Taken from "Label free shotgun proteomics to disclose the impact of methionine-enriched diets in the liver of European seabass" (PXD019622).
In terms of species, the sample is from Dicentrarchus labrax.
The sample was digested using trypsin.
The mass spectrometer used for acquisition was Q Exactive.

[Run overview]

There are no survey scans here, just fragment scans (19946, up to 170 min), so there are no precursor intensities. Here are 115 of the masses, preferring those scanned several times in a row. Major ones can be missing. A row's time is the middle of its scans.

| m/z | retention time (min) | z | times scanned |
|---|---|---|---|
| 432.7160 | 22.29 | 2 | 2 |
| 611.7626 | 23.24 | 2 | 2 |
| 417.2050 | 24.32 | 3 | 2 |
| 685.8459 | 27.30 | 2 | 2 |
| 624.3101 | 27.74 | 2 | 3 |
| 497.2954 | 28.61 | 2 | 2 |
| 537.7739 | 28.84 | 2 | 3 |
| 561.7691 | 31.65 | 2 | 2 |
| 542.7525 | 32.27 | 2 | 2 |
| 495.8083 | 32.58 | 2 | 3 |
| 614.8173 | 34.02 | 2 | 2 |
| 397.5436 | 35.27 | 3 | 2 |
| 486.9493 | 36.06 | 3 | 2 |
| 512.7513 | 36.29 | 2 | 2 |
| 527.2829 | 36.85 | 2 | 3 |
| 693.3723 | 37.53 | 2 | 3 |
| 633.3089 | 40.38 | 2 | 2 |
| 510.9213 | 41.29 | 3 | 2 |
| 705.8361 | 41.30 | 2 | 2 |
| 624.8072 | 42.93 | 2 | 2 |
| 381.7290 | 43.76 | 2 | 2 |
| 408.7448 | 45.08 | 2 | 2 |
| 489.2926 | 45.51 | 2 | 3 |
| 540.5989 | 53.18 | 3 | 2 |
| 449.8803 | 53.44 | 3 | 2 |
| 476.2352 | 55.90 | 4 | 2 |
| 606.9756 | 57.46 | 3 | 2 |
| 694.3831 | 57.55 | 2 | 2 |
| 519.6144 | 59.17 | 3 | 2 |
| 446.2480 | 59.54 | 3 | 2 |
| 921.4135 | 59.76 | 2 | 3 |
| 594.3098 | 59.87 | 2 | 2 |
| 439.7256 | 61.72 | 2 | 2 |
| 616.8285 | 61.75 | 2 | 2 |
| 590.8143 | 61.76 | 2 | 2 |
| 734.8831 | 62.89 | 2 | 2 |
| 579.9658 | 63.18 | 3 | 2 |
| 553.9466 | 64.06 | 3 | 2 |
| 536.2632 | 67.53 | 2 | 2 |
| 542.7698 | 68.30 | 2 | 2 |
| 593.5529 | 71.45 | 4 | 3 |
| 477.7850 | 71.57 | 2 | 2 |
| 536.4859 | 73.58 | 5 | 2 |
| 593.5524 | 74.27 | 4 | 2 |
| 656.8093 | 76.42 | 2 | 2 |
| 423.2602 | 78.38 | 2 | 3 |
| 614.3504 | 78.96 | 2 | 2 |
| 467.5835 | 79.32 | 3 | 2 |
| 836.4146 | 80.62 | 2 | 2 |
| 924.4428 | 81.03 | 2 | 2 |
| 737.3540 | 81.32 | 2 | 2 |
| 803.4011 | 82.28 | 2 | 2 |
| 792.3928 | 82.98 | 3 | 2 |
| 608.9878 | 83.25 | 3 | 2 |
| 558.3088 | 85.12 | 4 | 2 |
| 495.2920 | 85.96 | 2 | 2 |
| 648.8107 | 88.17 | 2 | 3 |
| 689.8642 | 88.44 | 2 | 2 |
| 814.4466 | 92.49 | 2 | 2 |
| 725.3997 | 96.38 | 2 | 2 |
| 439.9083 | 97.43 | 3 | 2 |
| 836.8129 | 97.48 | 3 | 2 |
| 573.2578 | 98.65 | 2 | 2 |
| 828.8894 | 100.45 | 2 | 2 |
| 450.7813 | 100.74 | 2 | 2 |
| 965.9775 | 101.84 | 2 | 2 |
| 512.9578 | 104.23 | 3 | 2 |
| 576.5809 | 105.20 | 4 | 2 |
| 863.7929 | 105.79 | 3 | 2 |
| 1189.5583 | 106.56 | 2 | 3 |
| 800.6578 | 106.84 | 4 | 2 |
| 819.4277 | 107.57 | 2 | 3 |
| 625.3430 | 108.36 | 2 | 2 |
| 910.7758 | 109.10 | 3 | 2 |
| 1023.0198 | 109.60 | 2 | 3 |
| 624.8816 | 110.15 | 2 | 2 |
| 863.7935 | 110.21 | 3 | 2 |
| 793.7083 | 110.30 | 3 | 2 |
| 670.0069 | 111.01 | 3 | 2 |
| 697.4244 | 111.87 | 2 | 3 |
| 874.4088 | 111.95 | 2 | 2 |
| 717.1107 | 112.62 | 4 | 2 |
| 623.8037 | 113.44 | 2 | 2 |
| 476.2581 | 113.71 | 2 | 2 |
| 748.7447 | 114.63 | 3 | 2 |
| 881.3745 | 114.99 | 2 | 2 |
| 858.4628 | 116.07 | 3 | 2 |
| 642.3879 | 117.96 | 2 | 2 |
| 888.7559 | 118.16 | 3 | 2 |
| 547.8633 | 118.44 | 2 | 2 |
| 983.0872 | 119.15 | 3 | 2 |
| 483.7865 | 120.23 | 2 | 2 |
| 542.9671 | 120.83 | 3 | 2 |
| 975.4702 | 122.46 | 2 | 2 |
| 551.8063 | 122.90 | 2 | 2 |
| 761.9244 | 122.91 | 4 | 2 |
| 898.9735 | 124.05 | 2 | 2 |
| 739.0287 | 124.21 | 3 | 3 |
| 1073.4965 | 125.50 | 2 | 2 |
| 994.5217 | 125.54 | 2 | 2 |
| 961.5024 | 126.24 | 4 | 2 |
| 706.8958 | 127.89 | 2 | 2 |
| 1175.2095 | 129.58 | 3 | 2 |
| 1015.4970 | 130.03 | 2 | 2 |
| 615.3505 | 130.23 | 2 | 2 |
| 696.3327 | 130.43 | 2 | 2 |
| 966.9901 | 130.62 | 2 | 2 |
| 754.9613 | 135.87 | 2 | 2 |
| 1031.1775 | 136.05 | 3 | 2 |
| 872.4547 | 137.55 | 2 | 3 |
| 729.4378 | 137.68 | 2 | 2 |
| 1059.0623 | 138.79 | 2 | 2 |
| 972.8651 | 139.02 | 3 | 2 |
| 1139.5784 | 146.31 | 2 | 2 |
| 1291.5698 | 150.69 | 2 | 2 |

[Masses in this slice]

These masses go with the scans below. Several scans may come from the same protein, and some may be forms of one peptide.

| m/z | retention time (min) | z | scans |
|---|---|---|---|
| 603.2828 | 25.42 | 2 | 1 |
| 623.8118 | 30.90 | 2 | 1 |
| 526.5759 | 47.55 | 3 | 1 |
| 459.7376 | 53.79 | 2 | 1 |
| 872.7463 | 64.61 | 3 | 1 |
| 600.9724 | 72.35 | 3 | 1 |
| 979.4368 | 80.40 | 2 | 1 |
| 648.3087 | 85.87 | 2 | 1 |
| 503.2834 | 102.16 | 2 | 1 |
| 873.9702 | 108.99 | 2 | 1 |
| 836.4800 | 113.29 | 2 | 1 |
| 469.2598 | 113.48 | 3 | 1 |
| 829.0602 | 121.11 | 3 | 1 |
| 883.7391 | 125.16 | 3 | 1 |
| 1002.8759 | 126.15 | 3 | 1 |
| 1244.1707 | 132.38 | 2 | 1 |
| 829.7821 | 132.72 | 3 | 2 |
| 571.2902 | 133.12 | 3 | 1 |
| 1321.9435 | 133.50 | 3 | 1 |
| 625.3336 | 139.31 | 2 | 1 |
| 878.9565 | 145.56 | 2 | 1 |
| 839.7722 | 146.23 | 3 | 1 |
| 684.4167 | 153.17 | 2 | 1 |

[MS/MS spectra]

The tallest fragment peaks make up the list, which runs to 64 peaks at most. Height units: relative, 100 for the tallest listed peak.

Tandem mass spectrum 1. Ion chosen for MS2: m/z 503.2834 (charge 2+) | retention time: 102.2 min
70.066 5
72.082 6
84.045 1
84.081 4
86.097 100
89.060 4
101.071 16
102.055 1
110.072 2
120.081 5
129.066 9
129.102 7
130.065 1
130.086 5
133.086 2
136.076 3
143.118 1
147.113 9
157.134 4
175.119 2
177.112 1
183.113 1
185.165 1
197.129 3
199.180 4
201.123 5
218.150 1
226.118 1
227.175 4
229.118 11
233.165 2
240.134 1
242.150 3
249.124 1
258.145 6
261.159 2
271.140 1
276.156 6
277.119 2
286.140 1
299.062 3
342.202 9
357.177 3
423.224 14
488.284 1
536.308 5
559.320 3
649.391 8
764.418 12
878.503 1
Ion assignments: Imm-E-H2O at 84.045; Imm-K-NH3 at 84.081; Imm-L/I at 86.097; a2 at 101.071; Imm-E at 102.055; Imm-F at 120.081; b2 at 129.066; y1-H2O at 129.102; y1-NH3 at 130.086; y1 at 147.113; LI-CO internal at 199.180; ID-CO internal at 201.123; LI internal at 227.175; ID internal at 229.118; IF-CO internal at 233.165; b3 at 242.150; FE-CO internal at 249.124; y2-H2O at 258.145; IF internal at 261.159; y2 at 276.156; FE internal at 277.119; IDL internal at 342.202; b4 at 357.177; y3 at 423.224; y4 at 536.308; y5 at 649.391; y6 at 764.418
Top hit: GAIDLIFEK (prob. 0.99)
Protein: Eukaryotic translation initiation factor 4 gamma, 1a (A0A8P4KB37)

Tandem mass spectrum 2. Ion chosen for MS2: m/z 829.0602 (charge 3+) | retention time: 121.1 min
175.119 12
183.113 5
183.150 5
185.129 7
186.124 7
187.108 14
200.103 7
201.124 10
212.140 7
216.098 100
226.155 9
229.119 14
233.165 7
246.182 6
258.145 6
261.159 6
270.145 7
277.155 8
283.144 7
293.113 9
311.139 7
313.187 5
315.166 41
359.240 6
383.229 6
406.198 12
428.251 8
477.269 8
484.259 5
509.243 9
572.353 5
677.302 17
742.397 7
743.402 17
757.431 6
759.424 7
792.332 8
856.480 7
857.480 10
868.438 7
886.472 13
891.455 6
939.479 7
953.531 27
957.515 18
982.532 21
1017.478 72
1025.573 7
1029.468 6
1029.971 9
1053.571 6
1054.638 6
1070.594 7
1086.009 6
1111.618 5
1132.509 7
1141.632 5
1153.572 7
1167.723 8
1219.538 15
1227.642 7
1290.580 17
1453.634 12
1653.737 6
Ion assignments: y1 at 175.119; LA internal at 185.129; AQ internal at 200.103; b2 at 216.098; PK internal at 226.155; LY internal at 277.155; YE internal at 293.113; LAQ internal at 313.187; b3 at 315.166; LYE internal at 406.198; b4 at 428.251; y8^2 at 509.243; y5 at 677.302; y6 at 792.332; b8-H2O at 886.472; y8 at 1017.478; y17^2 at 1029.468; y17^2 13C at 1029.971; y18^2 at 1086.009; y9 at 1132.509; y10 at 1219.538; y11 at 1290.580; y12 at 1453.634
Top hit: TNVLYELAQYASDPKDQENMR (prob. 0.99)
Protein: NADPH--cytochrome P450 reductase (POR, A0A8C4E776)
Likely interfering peptide: DVPKPLSTDEALDSLTAGFMSSAPAAPNKQEK (4+), giving y6 at 743.402; y9 at 982.532; y10 at 1053.571; b11 at 1153.572; y12 at 1227.642

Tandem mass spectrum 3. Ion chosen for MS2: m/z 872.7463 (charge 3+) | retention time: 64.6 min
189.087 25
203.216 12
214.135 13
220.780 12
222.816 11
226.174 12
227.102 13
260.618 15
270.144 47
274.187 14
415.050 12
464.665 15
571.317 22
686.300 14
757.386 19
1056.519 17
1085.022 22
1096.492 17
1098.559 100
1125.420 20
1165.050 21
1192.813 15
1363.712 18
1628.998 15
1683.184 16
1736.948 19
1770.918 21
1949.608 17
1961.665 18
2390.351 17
Ion assignments: no ion series assigned
Top hit: unknown

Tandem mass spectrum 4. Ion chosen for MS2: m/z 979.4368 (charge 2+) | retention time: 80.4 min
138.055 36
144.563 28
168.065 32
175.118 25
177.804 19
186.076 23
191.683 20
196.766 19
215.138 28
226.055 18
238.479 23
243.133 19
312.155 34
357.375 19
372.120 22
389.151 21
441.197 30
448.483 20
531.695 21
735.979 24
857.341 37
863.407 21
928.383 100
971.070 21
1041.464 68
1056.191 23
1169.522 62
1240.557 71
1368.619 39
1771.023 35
Ion assignments: y1 at 175.118; a2 at 215.138; b2 at 243.133; b3-H2O at 312.155; EMQ internal at 389.151; b4-H2O at 441.197; y6 at 857.341; y7 at 928.383; y8 at 1041.464; y9 at 1169.522; y10 at 1240.557; y11 at 1368.619
Top hit: ELSEMQAQLAEEC[+57.0215]TYR (prob. 0.99)
Protein: Rho-associated protein kinase (rock1, A0A8C4ERE8)

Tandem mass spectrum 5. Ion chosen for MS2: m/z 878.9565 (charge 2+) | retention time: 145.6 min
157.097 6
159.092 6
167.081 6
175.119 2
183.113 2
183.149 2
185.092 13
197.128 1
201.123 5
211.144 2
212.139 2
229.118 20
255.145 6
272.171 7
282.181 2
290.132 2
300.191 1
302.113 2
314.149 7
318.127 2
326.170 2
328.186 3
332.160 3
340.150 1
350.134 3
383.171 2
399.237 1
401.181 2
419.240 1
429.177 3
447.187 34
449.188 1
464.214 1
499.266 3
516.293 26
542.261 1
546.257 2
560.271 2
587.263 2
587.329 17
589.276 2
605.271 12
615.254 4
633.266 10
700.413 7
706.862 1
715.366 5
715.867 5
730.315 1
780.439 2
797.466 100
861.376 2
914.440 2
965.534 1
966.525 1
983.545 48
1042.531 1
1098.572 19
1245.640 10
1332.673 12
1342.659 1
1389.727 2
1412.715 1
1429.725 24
Ion assignments: PS-CO internal at 157.097; Imm-W at 159.092; PS-H2O internal at 167.081; y1 at 175.119; PI-CO internal at 183.149; PS internal at 185.092; VP internal at 197.128; a2 at 201.123; PI internal at 211.144; b2 at 229.118; y2-NH3 at 255.145; y2 at 272.171; PIA internal at 282.181; a3 at 300.191; DW internal at 302.113; PSF-H2O internal at 314.149; b3 at 328.186; PSF internal at 332.160; SFD internal at 350.134; y7^2 at 399.237; y3 at 419.240; PSFD internal at 447.187; y4-NH3 at 499.266; y4 at 516.293; y5 at 587.329; PSFDW internal at 633.266; y6 at 700.413; y12^2 at 715.366; y12^2 13C at 715.867; PSFDWP internal at 730.315; y7-NH3 at 780.439; y7 at 797.466; y8-NH3 at 966.525; y8 at 983.545; y9 at 1098.572; y10 at 1245.640; y11 at 1332.673; y12 at 1429.725
Top hit: LDVPSFDWPIAPFPR (prob. 0.99)
Protein: 4-aminobutyrate aminotransferase, mitochondrial (abat, A0A8C4DWR6)

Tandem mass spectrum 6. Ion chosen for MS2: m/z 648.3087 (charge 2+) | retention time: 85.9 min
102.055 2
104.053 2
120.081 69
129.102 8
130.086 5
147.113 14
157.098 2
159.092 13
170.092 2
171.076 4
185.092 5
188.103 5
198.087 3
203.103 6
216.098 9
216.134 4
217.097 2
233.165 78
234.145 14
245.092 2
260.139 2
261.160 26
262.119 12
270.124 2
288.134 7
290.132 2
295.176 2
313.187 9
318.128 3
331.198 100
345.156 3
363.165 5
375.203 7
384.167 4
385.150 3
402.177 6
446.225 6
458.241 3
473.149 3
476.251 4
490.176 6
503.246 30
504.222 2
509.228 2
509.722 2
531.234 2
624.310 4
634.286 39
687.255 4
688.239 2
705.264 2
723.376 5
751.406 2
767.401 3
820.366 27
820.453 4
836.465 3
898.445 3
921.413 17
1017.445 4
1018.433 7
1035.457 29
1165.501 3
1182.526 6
Ion assignments: Imm-M at 104.053; Imm-F at 120.081; y1-H2O at 129.102; y1-NH3 at 130.086; y1 at 147.113; PS-CO internal at 157.098; Imm-W at 159.092; PS internal at 185.092; NT-CO internal at 188.103; NT-H2O internal at 198.087; NT internal at 216.098; y2-H2O at 216.134; a2 at 233.165; y2 at 234.145; TW-CO internal at 260.139; b2 at 261.160; FN internal at 262.119; TW-H2O internal at 270.124; TW internal at 288.134; WM-CO internal at 290.132; y3-H2O at 313.187; WM internal at 318.128; y3 at 331.198; FNT-H2O internal at 345.156; FNT internal at 363.165; b3 at 375.203; y7-NH3^2 at 402.177; y4 at 446.225; b4-H2O at 458.241; b4 at 476.251; WMGD internal at 490.176; y5 at 503.246; y9-H2O^2 at 509.228; y9-NH3^2 at 509.722; y6 at 634.286; y7 at 820.366; y8 at 921.413; y9-H2O at 1017.445; y9-NH3 at 1018.433; y9 at 1035.457; y10-NH3 at 1165.501; y10 at 1182.526
Top hit: IFNTWMGDPSK (prob. 0.99)
Protein: 4-aminobutyrate aminotransferase, mitochondrial (abat, A0A8C4DWR6)

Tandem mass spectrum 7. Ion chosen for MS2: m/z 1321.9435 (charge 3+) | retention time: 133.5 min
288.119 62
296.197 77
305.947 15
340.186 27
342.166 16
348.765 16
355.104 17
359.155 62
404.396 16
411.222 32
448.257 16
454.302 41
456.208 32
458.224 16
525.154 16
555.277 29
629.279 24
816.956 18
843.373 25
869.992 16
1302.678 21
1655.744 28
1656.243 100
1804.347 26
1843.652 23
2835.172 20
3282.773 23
Ion assignments: b3 at 288.119; PVV internal at 296.197; PEL internal at 340.186; b4 at 359.155; y4 at 454.302; b5 at 456.208; b6 at 555.277; PELSSD internal at 629.279; y11 at 1302.678; y29^2 at 1655.744; y29^2 13C at 1656.243
Top hit: DTAAPVVPELSSDVDTSNFDDIEEDRGEEETFPIPK (prob. 0.60)
Protein: Rho-associated protein kinase (rock1, A0A8C4ERE8), if the peptide is right

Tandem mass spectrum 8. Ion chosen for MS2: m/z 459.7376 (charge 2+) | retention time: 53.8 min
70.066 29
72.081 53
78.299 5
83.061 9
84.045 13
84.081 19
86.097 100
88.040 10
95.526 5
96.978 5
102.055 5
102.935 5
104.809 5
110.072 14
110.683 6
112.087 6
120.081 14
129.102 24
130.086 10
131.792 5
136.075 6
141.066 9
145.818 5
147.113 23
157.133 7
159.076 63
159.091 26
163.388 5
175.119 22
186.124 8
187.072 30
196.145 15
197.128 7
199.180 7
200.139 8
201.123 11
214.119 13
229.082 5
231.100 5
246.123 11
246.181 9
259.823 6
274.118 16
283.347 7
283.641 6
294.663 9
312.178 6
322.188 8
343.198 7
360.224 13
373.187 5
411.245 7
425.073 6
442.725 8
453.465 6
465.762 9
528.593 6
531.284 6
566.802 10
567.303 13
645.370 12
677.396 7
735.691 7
Ion assignments: Imm-V at 72.081; Imm-K-NH3 at 84.081; a1 at 88.040; y1-H2O at 129.102; y1-NH3 at 130.086; y1 at 147.113; a2 at 159.076; Imm-W at 159.091; b2 at 187.072; y2 at 246.181; y3-NH3 at 343.198; y3 at 360.224; SWV internal at 373.187; y5 at 645.370
Top hit: DASWVNVK (prob. 0.95)
Protein: NADP-dependent oxidoreductase domain-containing protein (LOC127353522, A0A8C4NWF5)

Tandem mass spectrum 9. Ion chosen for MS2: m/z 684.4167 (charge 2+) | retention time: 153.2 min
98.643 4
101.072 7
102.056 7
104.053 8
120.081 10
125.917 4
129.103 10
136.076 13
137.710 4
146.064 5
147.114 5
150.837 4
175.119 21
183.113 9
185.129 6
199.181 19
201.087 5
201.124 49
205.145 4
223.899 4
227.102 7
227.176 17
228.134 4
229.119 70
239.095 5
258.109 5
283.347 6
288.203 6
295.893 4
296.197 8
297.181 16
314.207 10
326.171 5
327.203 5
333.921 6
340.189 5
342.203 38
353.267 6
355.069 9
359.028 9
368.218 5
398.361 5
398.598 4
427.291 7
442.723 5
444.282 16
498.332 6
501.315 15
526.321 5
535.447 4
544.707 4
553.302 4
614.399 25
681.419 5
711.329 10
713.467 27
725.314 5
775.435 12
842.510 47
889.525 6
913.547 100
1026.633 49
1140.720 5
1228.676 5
Ion assignments: Imm-E at 102.056; y1 at 175.119; LA internal at 185.129; LL-CO internal at 199.181; AE internal at 201.087; a2 at 201.124; LL internal at 227.176; LN internal at 228.134; b2 at 229.119; y2 at 288.203; a3 at 314.207; VLN internal at 327.203; b3 at 342.203; a5 at 498.332; y4 at 501.315; b5 at 526.321; y5 at 614.399; y6 at 713.467; y7 at 842.510; y8 at 913.547; y9 at 1026.633
Top hit: N[+0.9840]LLLAEVLNVIR (prob. 0.98)
Protein: 4-aminobutyrate aminotransferase, mitochondrial (abat, A0A8C4DWR6)

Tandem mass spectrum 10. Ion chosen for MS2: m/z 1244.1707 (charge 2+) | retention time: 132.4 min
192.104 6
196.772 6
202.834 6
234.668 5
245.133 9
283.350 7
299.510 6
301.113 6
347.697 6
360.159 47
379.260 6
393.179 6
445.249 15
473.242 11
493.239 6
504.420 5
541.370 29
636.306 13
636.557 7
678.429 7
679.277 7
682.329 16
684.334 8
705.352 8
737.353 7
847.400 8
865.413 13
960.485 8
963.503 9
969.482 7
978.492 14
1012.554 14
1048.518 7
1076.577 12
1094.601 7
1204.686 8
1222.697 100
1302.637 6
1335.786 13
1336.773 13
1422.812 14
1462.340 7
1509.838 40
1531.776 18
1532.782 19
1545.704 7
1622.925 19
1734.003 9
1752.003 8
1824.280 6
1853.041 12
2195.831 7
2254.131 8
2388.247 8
Ion assignments: b2 at 245.133; b3 at 360.159; YTQ internal at 393.179; a4 at 445.249; b4 at 473.242; y5 at 541.370; b5 at 636.306; y6 at 678.429; PIGYNH internal at 682.329; b6 at 737.353; b7-H2O at 847.400; b7 at 865.413; b8-H2O at 960.485; b8 at 978.492; y9 at 1012.554; y11 at 1222.697; y12 at 1335.786; y13 at 1422.812; y14 at 1509.838; b14 at 1532.782; y15 at 1622.925
Top hit: MLDIYTQISSIPIGYNHPALLK (prob. 0.99)
Protein: 4-aminobutyrate aminotransferase, mitochondrial (abat, A0A8C4DWR6)

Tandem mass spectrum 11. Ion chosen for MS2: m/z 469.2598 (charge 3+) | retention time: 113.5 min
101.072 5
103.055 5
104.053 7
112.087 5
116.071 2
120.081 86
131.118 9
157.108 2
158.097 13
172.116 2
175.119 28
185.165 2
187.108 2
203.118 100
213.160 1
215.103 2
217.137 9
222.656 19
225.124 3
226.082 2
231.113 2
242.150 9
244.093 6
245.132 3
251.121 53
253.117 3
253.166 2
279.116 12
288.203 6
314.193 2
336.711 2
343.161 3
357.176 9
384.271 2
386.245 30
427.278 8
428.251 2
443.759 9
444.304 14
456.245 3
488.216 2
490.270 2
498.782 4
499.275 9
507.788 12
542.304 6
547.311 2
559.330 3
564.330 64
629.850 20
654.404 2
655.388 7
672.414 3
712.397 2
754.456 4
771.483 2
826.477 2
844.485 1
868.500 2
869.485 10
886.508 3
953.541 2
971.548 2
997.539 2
Ion assignments: Imm-Q at 101.072; Imm-M at 104.053; Imm-R-NH3 at 112.087; Imm-F at 120.081; y1-H2O at 157.108; y1 at 175.119; VL-CO internal at 185.165; DV-CO internal at 187.108; VL internal at 213.160; DV internal at 215.103; ML-CO internal at 217.137; y3^2 at 222.656; LQ internal at 242.150; QD internal at 244.093; ML internal at 245.132; a2 at 251.121; b2 at 279.116; y2-NH3 at 314.193; y5^2 at 336.711; QDV internal at 343.161; LQD internal at 357.176; y6^2 at 386.245; y3-NH3 at 427.278; y7^2 at 443.759; y3 at 444.304; LQDV internal at 456.245; MLQD internal at 488.216; y8-H2O^2 at 498.782; y8-NH3^2 at 499.275; y8^2 at 507.788; y4-NH3 at 542.304; y4 at 559.330; y9^2 at 564.330; y10^2 at 629.850; y5-H2O at 654.404; y5-NH3 at 655.388; y5 at 672.414; y6-NH3 at 754.456; y6 at 771.483; y7-H2O at 868.500; y7-NH3 at 869.485; y7 at 886.508; y8-NH3 at 997.539
Top hit: FMLQDVLDLRR (prob. 0.99)
Protein: Eukaryotic translation initiation factor 4 gamma, 1a (A0A8P4KB37)

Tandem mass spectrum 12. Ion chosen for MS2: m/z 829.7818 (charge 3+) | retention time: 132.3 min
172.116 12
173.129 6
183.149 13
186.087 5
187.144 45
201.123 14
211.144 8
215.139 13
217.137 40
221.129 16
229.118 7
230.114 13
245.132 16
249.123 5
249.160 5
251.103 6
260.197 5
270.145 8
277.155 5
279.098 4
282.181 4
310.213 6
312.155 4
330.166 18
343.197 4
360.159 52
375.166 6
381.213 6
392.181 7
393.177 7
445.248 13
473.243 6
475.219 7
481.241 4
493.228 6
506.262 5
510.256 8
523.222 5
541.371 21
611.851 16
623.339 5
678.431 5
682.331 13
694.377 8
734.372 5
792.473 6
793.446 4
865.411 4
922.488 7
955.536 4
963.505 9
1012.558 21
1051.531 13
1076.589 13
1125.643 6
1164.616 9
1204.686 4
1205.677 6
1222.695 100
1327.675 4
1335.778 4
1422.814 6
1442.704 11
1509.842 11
The same neutral mass as scan 10, in a different charge state and at about the same time. Recurring here: that scan's b7, y5, y6, y9, y11, y12, y13 and y14.
Ion assignments: IS-CO internal at 173.129; IP-CO internal at 183.149; y3^2 at 187.144; IS internal at 201.123; IP internal at 211.144; a2 at 217.137; LD internal at 229.118; TQ internal at 230.114; b2 at 245.132; IY-CO internal at 249.160; y2 at 260.197; IY internal at 277.155; PAL internal at 282.181; TQI internal at 343.197; b3 at 360.159; YTQ-H2O internal at 375.166; DIY internal at 392.181; YTQ internal at 393.177; a4 at 445.248; b4 at 473.243; DIYT internal at 493.228; IYTQ internal at 506.262; y5 at 541.371; y11^2 at 611.851; y6 at 678.431; PIGYNH internal at 682.331; y7 at 792.473; b7 at 865.411; y8 at 955.536; y9 at 1012.558; y10 at 1125.643; y11-NH3 at 1205.677; y11 at 1222.695; y12 at 1335.778; y13 at 1422.814; y14 at 1509.842
Top hit: MLDIYTQISSIPIGYNHPALLK (prob. 0.99)
Protein: 4-aminobutyrate aminotransferase, mitochondrial (abat, A0A8C4DWR6)

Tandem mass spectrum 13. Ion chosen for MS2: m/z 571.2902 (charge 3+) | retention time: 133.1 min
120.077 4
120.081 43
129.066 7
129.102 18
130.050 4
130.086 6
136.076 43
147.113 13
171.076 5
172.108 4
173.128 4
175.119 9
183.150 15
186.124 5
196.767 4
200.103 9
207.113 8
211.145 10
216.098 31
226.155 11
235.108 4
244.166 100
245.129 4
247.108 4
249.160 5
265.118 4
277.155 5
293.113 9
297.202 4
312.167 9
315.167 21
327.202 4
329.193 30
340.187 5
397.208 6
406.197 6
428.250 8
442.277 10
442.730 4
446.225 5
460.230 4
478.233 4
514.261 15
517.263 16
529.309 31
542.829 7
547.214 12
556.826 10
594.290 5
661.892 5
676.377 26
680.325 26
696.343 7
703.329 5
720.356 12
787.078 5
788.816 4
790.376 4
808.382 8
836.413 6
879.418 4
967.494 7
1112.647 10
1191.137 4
Relative to scan 2, this peptide measures about 773.31 Da lighter. Shared peaks include scan 2's b2, b3 and b4. Shifted by that mass: scan 2's y8 to 244.166 (y2 here), y10 to 446.225 (y4 here), y11 to 517.263 (y5 here), y12 to 680.325 (y6 here).
Ion assignments: y1-H2O at 129.102; y1-NH3 at 130.086; Imm-Y at 136.076; y1 at 147.113; AQ-CO internal at 172.108; AQ internal at 200.103; YA-CO internal at 207.113; b2 at 216.098; y2-H2O at 226.155; YA internal at 235.108; y2 at 244.166; LY-CO internal at 249.160; YE-CO internal at 265.118; LY internal at 277.155; YE internal at 293.113; b3 at 315.167; NVL internal at 327.202; LYE internal at 406.197; b4 at 428.250; y4 at 446.225; y5 at 517.263; y6 at 680.325; b6-NH3 at 703.329; b6 at 720.356; y7-H2O at 790.376; y7 at 808.382; y8 at 879.418
Top hit: TNVLYELAQYASDPK (prob. 0.99)
Protein: NADPH--cytochrome P450 reductase (POR, A0A8C4E776)

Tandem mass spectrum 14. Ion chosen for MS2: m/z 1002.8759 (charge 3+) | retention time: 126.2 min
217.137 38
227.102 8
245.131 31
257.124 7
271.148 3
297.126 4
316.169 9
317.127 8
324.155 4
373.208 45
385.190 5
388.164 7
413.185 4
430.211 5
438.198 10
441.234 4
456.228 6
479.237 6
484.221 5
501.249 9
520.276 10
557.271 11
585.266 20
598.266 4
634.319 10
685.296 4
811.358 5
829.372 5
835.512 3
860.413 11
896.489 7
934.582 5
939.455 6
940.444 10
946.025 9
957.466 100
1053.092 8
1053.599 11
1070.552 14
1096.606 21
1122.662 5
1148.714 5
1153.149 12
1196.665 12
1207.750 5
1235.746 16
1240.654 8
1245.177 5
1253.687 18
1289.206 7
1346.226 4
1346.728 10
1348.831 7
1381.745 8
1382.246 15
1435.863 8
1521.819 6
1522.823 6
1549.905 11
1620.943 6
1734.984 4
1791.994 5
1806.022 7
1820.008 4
Ion assignments: a2 at 217.137; PE internal at 227.102; b2 at 245.131; ANA internal at 257.124; b3 at 316.169; MAN internal at 317.127; PPE internal at 324.155; y3 at 373.208; MANA internal at 388.164; b4-NH3 at 413.185; b4 at 430.211; PPEN internal at 438.198; y8^2 at 479.237; b5-NH3 at 484.221; b5 at 501.249; y4 at 520.276; PPENF internal at 585.266; b6-NH3 at 598.266; y5 at 634.319; b7-NH3 at 685.296; y7 at 860.413; y16^2 at 896.489; y8-H2O at 939.455; y8-NH3 at 940.444; y17^2 at 946.025; y8 at 957.466; y19^2 at 1053.092; y19^2 13C at 1053.599; y9 at 1070.552; y20^2 at 1096.606; y21^2 at 1153.149; y22^2 at 1196.665; y11 at 1240.654; y23-NH3^2 at 1245.177; y23^2 at 1253.687; y24^2 at 1289.206; y25^2 at 1346.226; y25^2 13C at 1346.728; y26^2 at 1381.745; y26^2 13C at 1382.246; y14 at 1521.819; y14 13C at 1522.823
Top hit: LMANANSLSTLVNRPALGILPPENFPEK (prob. 0.99)
Protein: 4-aminobutyrate aminotransferase, mitochondrial (abat, A0A8C4DWR6)

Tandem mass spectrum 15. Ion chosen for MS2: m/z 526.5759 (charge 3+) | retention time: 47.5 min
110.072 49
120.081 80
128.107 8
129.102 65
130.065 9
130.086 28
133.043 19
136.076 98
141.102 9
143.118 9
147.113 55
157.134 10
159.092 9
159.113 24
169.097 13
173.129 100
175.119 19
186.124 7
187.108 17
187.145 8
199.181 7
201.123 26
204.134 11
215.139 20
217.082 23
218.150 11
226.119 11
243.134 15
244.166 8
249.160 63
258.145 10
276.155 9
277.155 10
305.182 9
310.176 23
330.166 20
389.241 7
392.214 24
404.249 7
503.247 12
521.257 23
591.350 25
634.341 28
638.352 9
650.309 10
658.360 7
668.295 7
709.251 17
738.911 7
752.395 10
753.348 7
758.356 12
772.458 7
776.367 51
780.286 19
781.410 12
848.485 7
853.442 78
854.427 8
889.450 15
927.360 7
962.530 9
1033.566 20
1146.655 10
Ion assignments: Imm-H at 110.072; Imm-F at 120.081; y1-H2O at 129.102; y1-NH3 at 130.086; Imm-C(cam) at 133.043; y1 at 147.113; Imm-W at 159.092; y2-NH3 at 201.123; y2 at 218.150; y3 at 305.182; LES internal at 330.166; y4 at 392.214; y5-H2O at 503.247; y5 at 521.257; y6 at 634.341; b5-NH3 at 709.251; b6-NH3 at 780.286; y7 at 781.410; b7-NH3 at 927.360
Top hit: QWNHC[+57.0215]AFLESSAK (prob. 0.99)
Protein: a variant or close relative of Ras-related protein Rap-1b (LOC127358598, A0A8C4H588)

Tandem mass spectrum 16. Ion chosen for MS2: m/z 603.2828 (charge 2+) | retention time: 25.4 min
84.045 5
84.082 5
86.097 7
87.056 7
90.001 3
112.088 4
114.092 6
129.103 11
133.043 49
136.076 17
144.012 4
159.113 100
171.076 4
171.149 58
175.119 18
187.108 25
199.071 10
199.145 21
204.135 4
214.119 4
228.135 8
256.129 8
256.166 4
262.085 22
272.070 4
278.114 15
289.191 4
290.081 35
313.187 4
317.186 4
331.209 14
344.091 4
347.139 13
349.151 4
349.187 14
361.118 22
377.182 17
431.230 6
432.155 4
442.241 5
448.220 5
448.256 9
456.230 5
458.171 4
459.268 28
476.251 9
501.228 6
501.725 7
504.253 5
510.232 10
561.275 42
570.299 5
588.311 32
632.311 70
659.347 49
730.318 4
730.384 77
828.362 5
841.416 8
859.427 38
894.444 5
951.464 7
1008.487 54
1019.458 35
Ion assignments: Imm-E-H2O at 84.045; Imm-R-NH3 at 112.088; Imm-C(cam) at 133.043; a2 at 159.113; y1 at 175.119; b2 at 187.108; C[+57.0215]E-CO internal at 262.085; C[+57.0215]E-H2O internal at 272.070; C[+57.0215]E internal at 290.081; y3 at 331.209; b3 at 347.139; C[+57.0215]EA internal at 361.118; C[+57.0215]EAA internal at 432.155; y4-NH3 at 442.241; b4-H2O at 458.171; y4 at 459.268; y9-H2O^2 at 501.228; y9-NH3^2 at 501.725; y9^2 at 510.232; y5-H2O at 570.299; y5 at 588.311; y6 at 659.347; y7 at 730.384; y8-H2O at 841.416; y8 at 859.427; y9 at 1019.458
Top hit: SVC[+57.0215]EAAEQGVR (prob. 0.99)
Protein: Perilipin (plin2, A0A8C4I1R3)
Likely interfering peptide: VVGGYVAGGSGQR (2+), giving b2 at 199.145; b3 at 256.166; b4 at 313.187; b5 at 476.251; y5 at 504.253; y6 at 561.275; y7 at 632.311; y9 at 894.444; y10 at 951.464; y11 at 1008.487

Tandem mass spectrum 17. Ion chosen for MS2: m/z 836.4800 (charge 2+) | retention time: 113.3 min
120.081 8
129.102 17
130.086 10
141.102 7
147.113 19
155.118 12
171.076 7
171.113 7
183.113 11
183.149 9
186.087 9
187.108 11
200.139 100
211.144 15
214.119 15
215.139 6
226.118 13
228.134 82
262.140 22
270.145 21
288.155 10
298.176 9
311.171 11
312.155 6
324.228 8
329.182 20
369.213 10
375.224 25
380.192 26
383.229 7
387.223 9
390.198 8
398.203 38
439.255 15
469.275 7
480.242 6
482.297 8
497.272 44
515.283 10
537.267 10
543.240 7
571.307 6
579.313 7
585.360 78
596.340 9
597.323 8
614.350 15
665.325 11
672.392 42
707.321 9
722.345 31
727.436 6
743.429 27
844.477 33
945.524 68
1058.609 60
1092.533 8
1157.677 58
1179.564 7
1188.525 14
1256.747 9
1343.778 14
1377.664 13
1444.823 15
Ion assignments: y1-H2O at 129.102; y1-NH3 at 130.086; y1 at 147.113; PI-CO internal at 183.149; SV internal at 187.108; a2 at 200.139; PI internal at 211.144; IT internal at 215.139; b2 at 228.134; y2 at 262.140; TSV-H2O internal at 270.145; TSV internal at 288.155; SPI internal at 298.176; b3-H2O at 311.171; b3-NH3 at 312.155; PII internal at 324.228; b3 at 329.182; ASPI internal at 369.213; y3 at 375.224; TSVV internal at 387.223; b4-H2O at 398.203; PIID internal at 439.255; b5-H2O at 497.272; b5 at 515.283; y5 at 585.360; b6-H2O at 596.340; b6-NH3 at 597.323; b6 at 614.350; y6 at 672.392; b7 at 727.436; y7 at 743.429; y8 at 844.477; y9 at 945.524; y10 at 1058.609; y11 at 1157.677; y12 at 1256.747; y13 at 1343.778; y14 at 1444.823
Top hit: NITSVVLTTASPIIDK (prob. 0.99)
Protein: Perilipin (plin2, A0A8C4I1R3)
Likely interfering peptide: GSDC[+57.0215]GIVNVNIPTSGAEIGGAFGGEK (3+), giving y4 at 390.198; y5 at 537.267; y7 at 665.325; y8 at 722.345; y12 at 1092.533; y13 at 1179.564; y15 at 1377.664

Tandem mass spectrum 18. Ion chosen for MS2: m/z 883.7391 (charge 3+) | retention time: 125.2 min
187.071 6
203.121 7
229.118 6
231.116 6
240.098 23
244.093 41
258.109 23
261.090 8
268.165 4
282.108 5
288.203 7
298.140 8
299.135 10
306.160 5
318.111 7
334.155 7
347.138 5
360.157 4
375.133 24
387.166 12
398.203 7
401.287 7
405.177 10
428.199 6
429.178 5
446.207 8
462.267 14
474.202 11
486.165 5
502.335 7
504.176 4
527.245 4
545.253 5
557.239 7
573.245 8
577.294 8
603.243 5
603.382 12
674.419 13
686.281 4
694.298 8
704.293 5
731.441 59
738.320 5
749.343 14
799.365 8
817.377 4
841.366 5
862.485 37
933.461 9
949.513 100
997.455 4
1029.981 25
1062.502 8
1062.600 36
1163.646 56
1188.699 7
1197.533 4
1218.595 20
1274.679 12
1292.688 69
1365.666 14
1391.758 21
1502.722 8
Ion assignments: b2-H2O at 240.098; b2 at 258.109; PAV internal at 268.165; y2 at 288.203; b3-H2O at 387.166; b3 at 405.177; PAVC[+57.0215] internal at 428.199; y4 at 462.267; PAVC[+57.0215]E internal at 557.239; b4-H2O at 573.245; y5 at 577.294; PAVC[+57.0215]EH internal at 694.298; y7 at 749.343; y9 at 933.461; y19^2 at 1029.981; y10 at 1062.502; y12 at 1218.595; y13 at 1365.666; y14 at 1502.722
Top hit: EQFWPAVC[+57.0215]EHFGVEALGDDSSIR (prob. 0.99)
Protein: NADPH--cytochrome P450 reductase (POR, A0A8C4E776)

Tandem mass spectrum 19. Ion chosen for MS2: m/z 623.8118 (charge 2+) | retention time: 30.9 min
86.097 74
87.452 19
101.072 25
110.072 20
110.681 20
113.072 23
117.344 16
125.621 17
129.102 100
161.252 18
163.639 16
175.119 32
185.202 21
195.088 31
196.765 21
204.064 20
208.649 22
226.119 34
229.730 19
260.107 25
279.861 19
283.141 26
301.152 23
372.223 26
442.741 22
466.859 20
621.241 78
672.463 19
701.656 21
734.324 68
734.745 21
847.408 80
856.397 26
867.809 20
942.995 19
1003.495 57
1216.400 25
Ion assignments: Imm-L/I at 86.097; y1 at 175.119; b2-H2O at 226.119; b3-H2O at 283.141; b3 at 301.152; y6 at 621.241; y7 at 734.324; y8 at 847.408; y10 at 1003.495
Top hit: DKGVLLGGC[+57.0215]GDR (prob. 0.99)
Protein: 4-aminobutyrate aminotransferase, mitochondrial (abat, A0A8C4DWR6)

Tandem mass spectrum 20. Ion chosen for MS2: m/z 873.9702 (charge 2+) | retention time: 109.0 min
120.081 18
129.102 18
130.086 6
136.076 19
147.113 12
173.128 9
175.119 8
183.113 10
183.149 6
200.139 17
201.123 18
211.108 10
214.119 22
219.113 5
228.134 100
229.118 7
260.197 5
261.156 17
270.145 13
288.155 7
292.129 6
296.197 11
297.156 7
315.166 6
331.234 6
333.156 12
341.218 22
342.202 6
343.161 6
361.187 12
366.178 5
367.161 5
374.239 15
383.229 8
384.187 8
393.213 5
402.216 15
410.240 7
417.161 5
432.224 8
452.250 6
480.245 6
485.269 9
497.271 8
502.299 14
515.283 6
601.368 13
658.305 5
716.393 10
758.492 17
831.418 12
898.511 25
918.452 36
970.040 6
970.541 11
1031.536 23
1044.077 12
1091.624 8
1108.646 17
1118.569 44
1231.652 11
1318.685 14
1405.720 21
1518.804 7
Ion assignments: y1-H2O at 129.102; y1-NH3 at 130.086; y1 at 147.113; LS-CO internal at 173.128; LS-H2O internal at 183.113; a2 at 200.139; LS internal at 201.123; b2-NH3 at 211.108; b2 at 228.134; y2 at 261.156; LSS-H2O internal at 270.145; LSS internal at 288.155; NLS-H2O internal at 297.156; NLS internal at 315.166; b3 at 341.218; DVQ internal at 343.161; y3 at 374.239; b4-H2O at 410.240; SDDV internal at 417.161; y4-NH3 at 485.269; b5-H2O at 497.271; y4 at 502.299; b5 at 515.283; y5 at 601.368; y6 at 716.393; y7 at 831.418; y8 at 918.452; y9 at 1031.536; y10 at 1118.569; y11 at 1231.652; y12 at 1318.685; y13 at 1405.720; y14 at 1518.804
Top hit: INLSSLSLSDDVQLNK isolated at M+1 (prob. 0.99)
Protein: Eukaryotic translation initiation factor 4 gamma, 1a (A0A8P4KB37)

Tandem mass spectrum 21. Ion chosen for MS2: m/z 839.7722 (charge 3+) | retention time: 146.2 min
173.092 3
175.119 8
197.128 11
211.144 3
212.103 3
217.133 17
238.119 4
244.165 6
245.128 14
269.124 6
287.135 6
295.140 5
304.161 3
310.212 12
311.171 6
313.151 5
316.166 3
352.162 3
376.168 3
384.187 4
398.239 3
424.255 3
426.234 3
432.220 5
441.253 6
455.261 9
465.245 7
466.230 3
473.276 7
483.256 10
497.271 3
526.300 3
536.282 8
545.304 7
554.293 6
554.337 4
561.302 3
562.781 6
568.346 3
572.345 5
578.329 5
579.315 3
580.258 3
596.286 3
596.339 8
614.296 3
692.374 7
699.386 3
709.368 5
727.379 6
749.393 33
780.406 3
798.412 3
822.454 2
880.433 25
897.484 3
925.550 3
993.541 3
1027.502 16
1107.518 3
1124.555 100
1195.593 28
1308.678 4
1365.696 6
Ion assignments: b2 at 173.092; y1 at 175.119; PV internal at 197.128; NP internal at 212.103; PF-CO internal at 217.133; PF internal at 245.128; b3-H2O at 269.124; b3 at 287.135; TNP-H2O internal at 295.140; y2 at 304.161; PVI internal at 310.212; NPV internal at 311.171; TNP internal at 313.151; APF internal at 316.166; PFM internal at 376.168; b4 at 384.187; NPVI internal at 424.255; PGTGI internal at 426.234; y3 at 432.220; PVIM internal at 441.253; a5 at 455.261; b5-H2O at 465.245; b5-NH3 at 466.230; b5 at 483.256; PGTGIA internal at 497.271; y4 at 545.304; PVIMI internal at 554.337; y9^2 at 562.781; a6 at 568.346; b6-H2O at 578.329; b6-NH3 at 579.315; PFMGF internal at 580.258; b6 at 596.339; y5 at 692.374; a7 at 699.386; b7-H2O at 709.368; b7 at 727.379; y6 at 749.393; b8-H2O at 822.454; y7 at 880.433; b9 at 897.484; y8 at 1027.502; y9 at 1124.555; y10 at 1195.593; y11 at 1308.678; y12 at 1365.696
Top hit: ATNPVIMIGPGTGIAPFMGFIQER (prob. 0.99)
Protein: NADPH--cytochrome P450 reductase (POR, A0A8C4E776)

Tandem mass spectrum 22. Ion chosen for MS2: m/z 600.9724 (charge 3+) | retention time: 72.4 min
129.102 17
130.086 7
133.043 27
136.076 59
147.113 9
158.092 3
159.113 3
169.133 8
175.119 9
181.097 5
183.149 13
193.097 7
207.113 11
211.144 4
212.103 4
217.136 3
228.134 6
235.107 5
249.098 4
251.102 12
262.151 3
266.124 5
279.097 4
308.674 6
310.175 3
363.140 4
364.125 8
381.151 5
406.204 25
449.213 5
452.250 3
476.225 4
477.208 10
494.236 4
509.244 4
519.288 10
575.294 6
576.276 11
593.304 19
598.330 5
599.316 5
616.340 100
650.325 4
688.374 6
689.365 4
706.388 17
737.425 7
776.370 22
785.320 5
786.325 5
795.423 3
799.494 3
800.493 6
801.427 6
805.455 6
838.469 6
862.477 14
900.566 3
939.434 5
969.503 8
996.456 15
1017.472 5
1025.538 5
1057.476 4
Ion assignments: Imm-C(cam) at 133.043; Imm-Y at 136.076; y1-NH3 at 158.092; y1 at 175.119; PI-CO internal at 183.149; PI internal at 211.144; b2-NH3 at 249.098; y2 at 262.151; b2 at 266.124; y6^2 at 308.674; b3-H2O at 363.140; b3-NH3 at 364.125; b3 at 381.151; y4 at 406.204; b4-H2O at 476.225; b4-NH3 at 477.208; b4 at 494.236; y5 at 519.288; b5-H2O at 575.294; b5-NH3 at 576.276; b5 at 593.304; y6-H2O at 598.330; y6-NH3 at 599.316; y6 at 616.340; b6-H2O at 688.374; b6-NH3 at 689.365; b6 at 706.388; y7 at 776.370; b7 at 805.455; b8 at 862.477; y8 at 939.434; y9 at 996.456; b9 at 1025.538
Top hit: QHDIVIVGYC[+57.0215]PIGSSR (prob. 0.99)
Protein: NADP-dependent oxidoreductase domain-containing protein (LOC127353522, A0A8C4NWF5)

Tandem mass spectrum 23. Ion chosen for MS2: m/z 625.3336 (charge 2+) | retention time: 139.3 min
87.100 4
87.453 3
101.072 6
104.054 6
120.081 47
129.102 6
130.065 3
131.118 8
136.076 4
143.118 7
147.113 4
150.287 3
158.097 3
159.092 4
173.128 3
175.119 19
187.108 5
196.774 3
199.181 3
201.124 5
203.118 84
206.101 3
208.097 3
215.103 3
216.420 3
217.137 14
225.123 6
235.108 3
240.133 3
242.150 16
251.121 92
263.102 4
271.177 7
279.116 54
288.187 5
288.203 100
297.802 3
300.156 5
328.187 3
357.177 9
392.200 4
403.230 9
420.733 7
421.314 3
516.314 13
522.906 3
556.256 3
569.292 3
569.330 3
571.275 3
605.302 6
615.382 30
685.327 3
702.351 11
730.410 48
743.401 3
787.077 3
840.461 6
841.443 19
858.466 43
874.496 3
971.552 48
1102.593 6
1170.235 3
Compared with scan 11, this peptide measures about 156.10 Da lighter. Shared peaks include scan 11's b2 and y1. Moved by the same mass: that scan's y3 to 288.203 (y2 here), y4 to 403.230 (y3 here), y5 to 516.314 (y4 here), y6 to 615.382 (y5 here), y7 to 730.410 (y6 here).
Ion assignments: Imm-Q at 101.072; Imm-M at 104.054; Imm-F at 120.081; y1 at 175.119; DV-CO internal at 187.108; DV internal at 215.103; LQ internal at 242.150; a2 at 251.121; y2-NH3 at 271.177; b2 at 279.116; y2 at 288.203; DVL internal at 328.187; LQD internal at 357.177; b3 at 392.200; y3 at 403.230; y7-H2O^2 at 420.733; y4 at 516.314; y5 at 615.382; y6 at 730.410; y7-H2O at 840.461; y7-NH3 at 841.443; y7 at 858.466; y8 at 971.552; y9 at 1102.593
Top hit: FMLQDVLDLR (prob. 0.99)
Protein: Eukaryotic translation initiation factor 4 gamma, 1a (A0A8P4KB37)

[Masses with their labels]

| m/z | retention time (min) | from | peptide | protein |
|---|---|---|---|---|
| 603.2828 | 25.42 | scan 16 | SVC[+57.0215]EAAEQGVR | plin2 |
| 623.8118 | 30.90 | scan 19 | DKGVLLGGC[+57.0215]GDR | abat |
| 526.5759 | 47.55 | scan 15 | QWNHC[+57.0215]AFLESSAK | a variant or close relative of Ras-related protein Rap-1b (A0A8C4H588) |
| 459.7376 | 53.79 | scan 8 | DASWVNVK | NADP-dependent oxidoreductase domain-containing protein (A0A8C4NWF5) |
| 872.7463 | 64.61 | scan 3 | not assigned | - |
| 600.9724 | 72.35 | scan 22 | QHDIVIVGYC[+57.0215]PIGSSR | NADP-dependent oxidoreductase domain-containing protein (A0A8C4NWF5) |
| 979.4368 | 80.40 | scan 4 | ELSEMQAQLAEEC[+57.0215]TYR | rock1 |
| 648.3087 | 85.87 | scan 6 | IFNTWMGDPSK | abat |
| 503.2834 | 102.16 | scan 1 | GAIDLIFEK | Eukaryotic translation initiation factor 4 gamma, 1a (A0A8P4KB37) |
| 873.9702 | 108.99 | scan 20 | INLSSLSLSDDVQLNK isolated at M+1 | Eukaryotic translation initiation factor 4 gamma, 1a (A0A8P4KB37) |
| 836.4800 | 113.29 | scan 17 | NITSVVLTTASPIIDK | plin2 |
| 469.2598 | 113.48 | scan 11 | FMLQDVLDLRR | Eukaryotic translation initiation factor 4 gamma, 1a (A0A8P4KB37) |
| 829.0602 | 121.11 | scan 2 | TNVLYELAQYASDPKDQENMR | POR |
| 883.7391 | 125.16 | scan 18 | EQFWPAVC[+57.0215]EHFGVEALGDDSSIR | POR |
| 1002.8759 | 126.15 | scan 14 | LMANANSLSTLVNRPALGILPPENFPEK | abat |
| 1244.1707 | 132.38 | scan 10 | MLDIYTQISSIPIGYNHPALLK | abat |
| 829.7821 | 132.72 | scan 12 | MLDIYTQISSIPIGYNHPALLK | abat |
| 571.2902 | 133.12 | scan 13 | TNVLYELAQYASDPK | POR |
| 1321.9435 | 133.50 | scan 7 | DTAAPVVPELSSDVDTSNFDDIEEDRGEEETFPIPK (uncertain) | rock1, if the peptide is right |
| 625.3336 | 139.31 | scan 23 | FMLQDVLDLR | Eukaryotic translation initiation factor 4 gamma, 1a (A0A8P4KB37) |
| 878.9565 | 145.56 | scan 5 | LDVPSFDWPIAPFPR | abat |
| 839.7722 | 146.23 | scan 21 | ATNPVIMIGPGTGIAPFMGFIQER | POR |
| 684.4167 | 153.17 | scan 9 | N[+0.9840]LLLAEVLNVIR | abat |

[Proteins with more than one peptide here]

- Scans 1, 11, 20 and 23: 4 peptides of Eukaryotic translation initiation factor 4 gamma, 1a (A0A8P4KB37). These scans cover residues 834-849, 919-927 and 1100-1110 of its 1782 residues.
- Scans 2, 13, 18 and 21: 4 peptides of NADPH--cytochrome P450 reductase (POR, A0A8C4E776). These scans cover residues 225-247, 387-407 and 527-550 of its 681 residues.
- Scans 5, 6, 9, 10, 12, 14 and 19: 6 peptides of 4-aminobutyrate aminotransferase, mitochondrial (abat, A0A8C4DWR6). These scans cover residues 95-144, 238-252, 380-402 and 461-472 of its 502 residues.
- Scans 8 and 22: 2 peptides of NADP-dependent oxidoreductase domain-containing protein (LOC127353522, A0A8C4NWF5). These scans cover residues 211-234 of its 341 residues.
- Scans 16 and 17: 2 peptides of Perilipin (plin2, A0A8C4I1R3). These scans cover residues 45-71 of its 449 residues.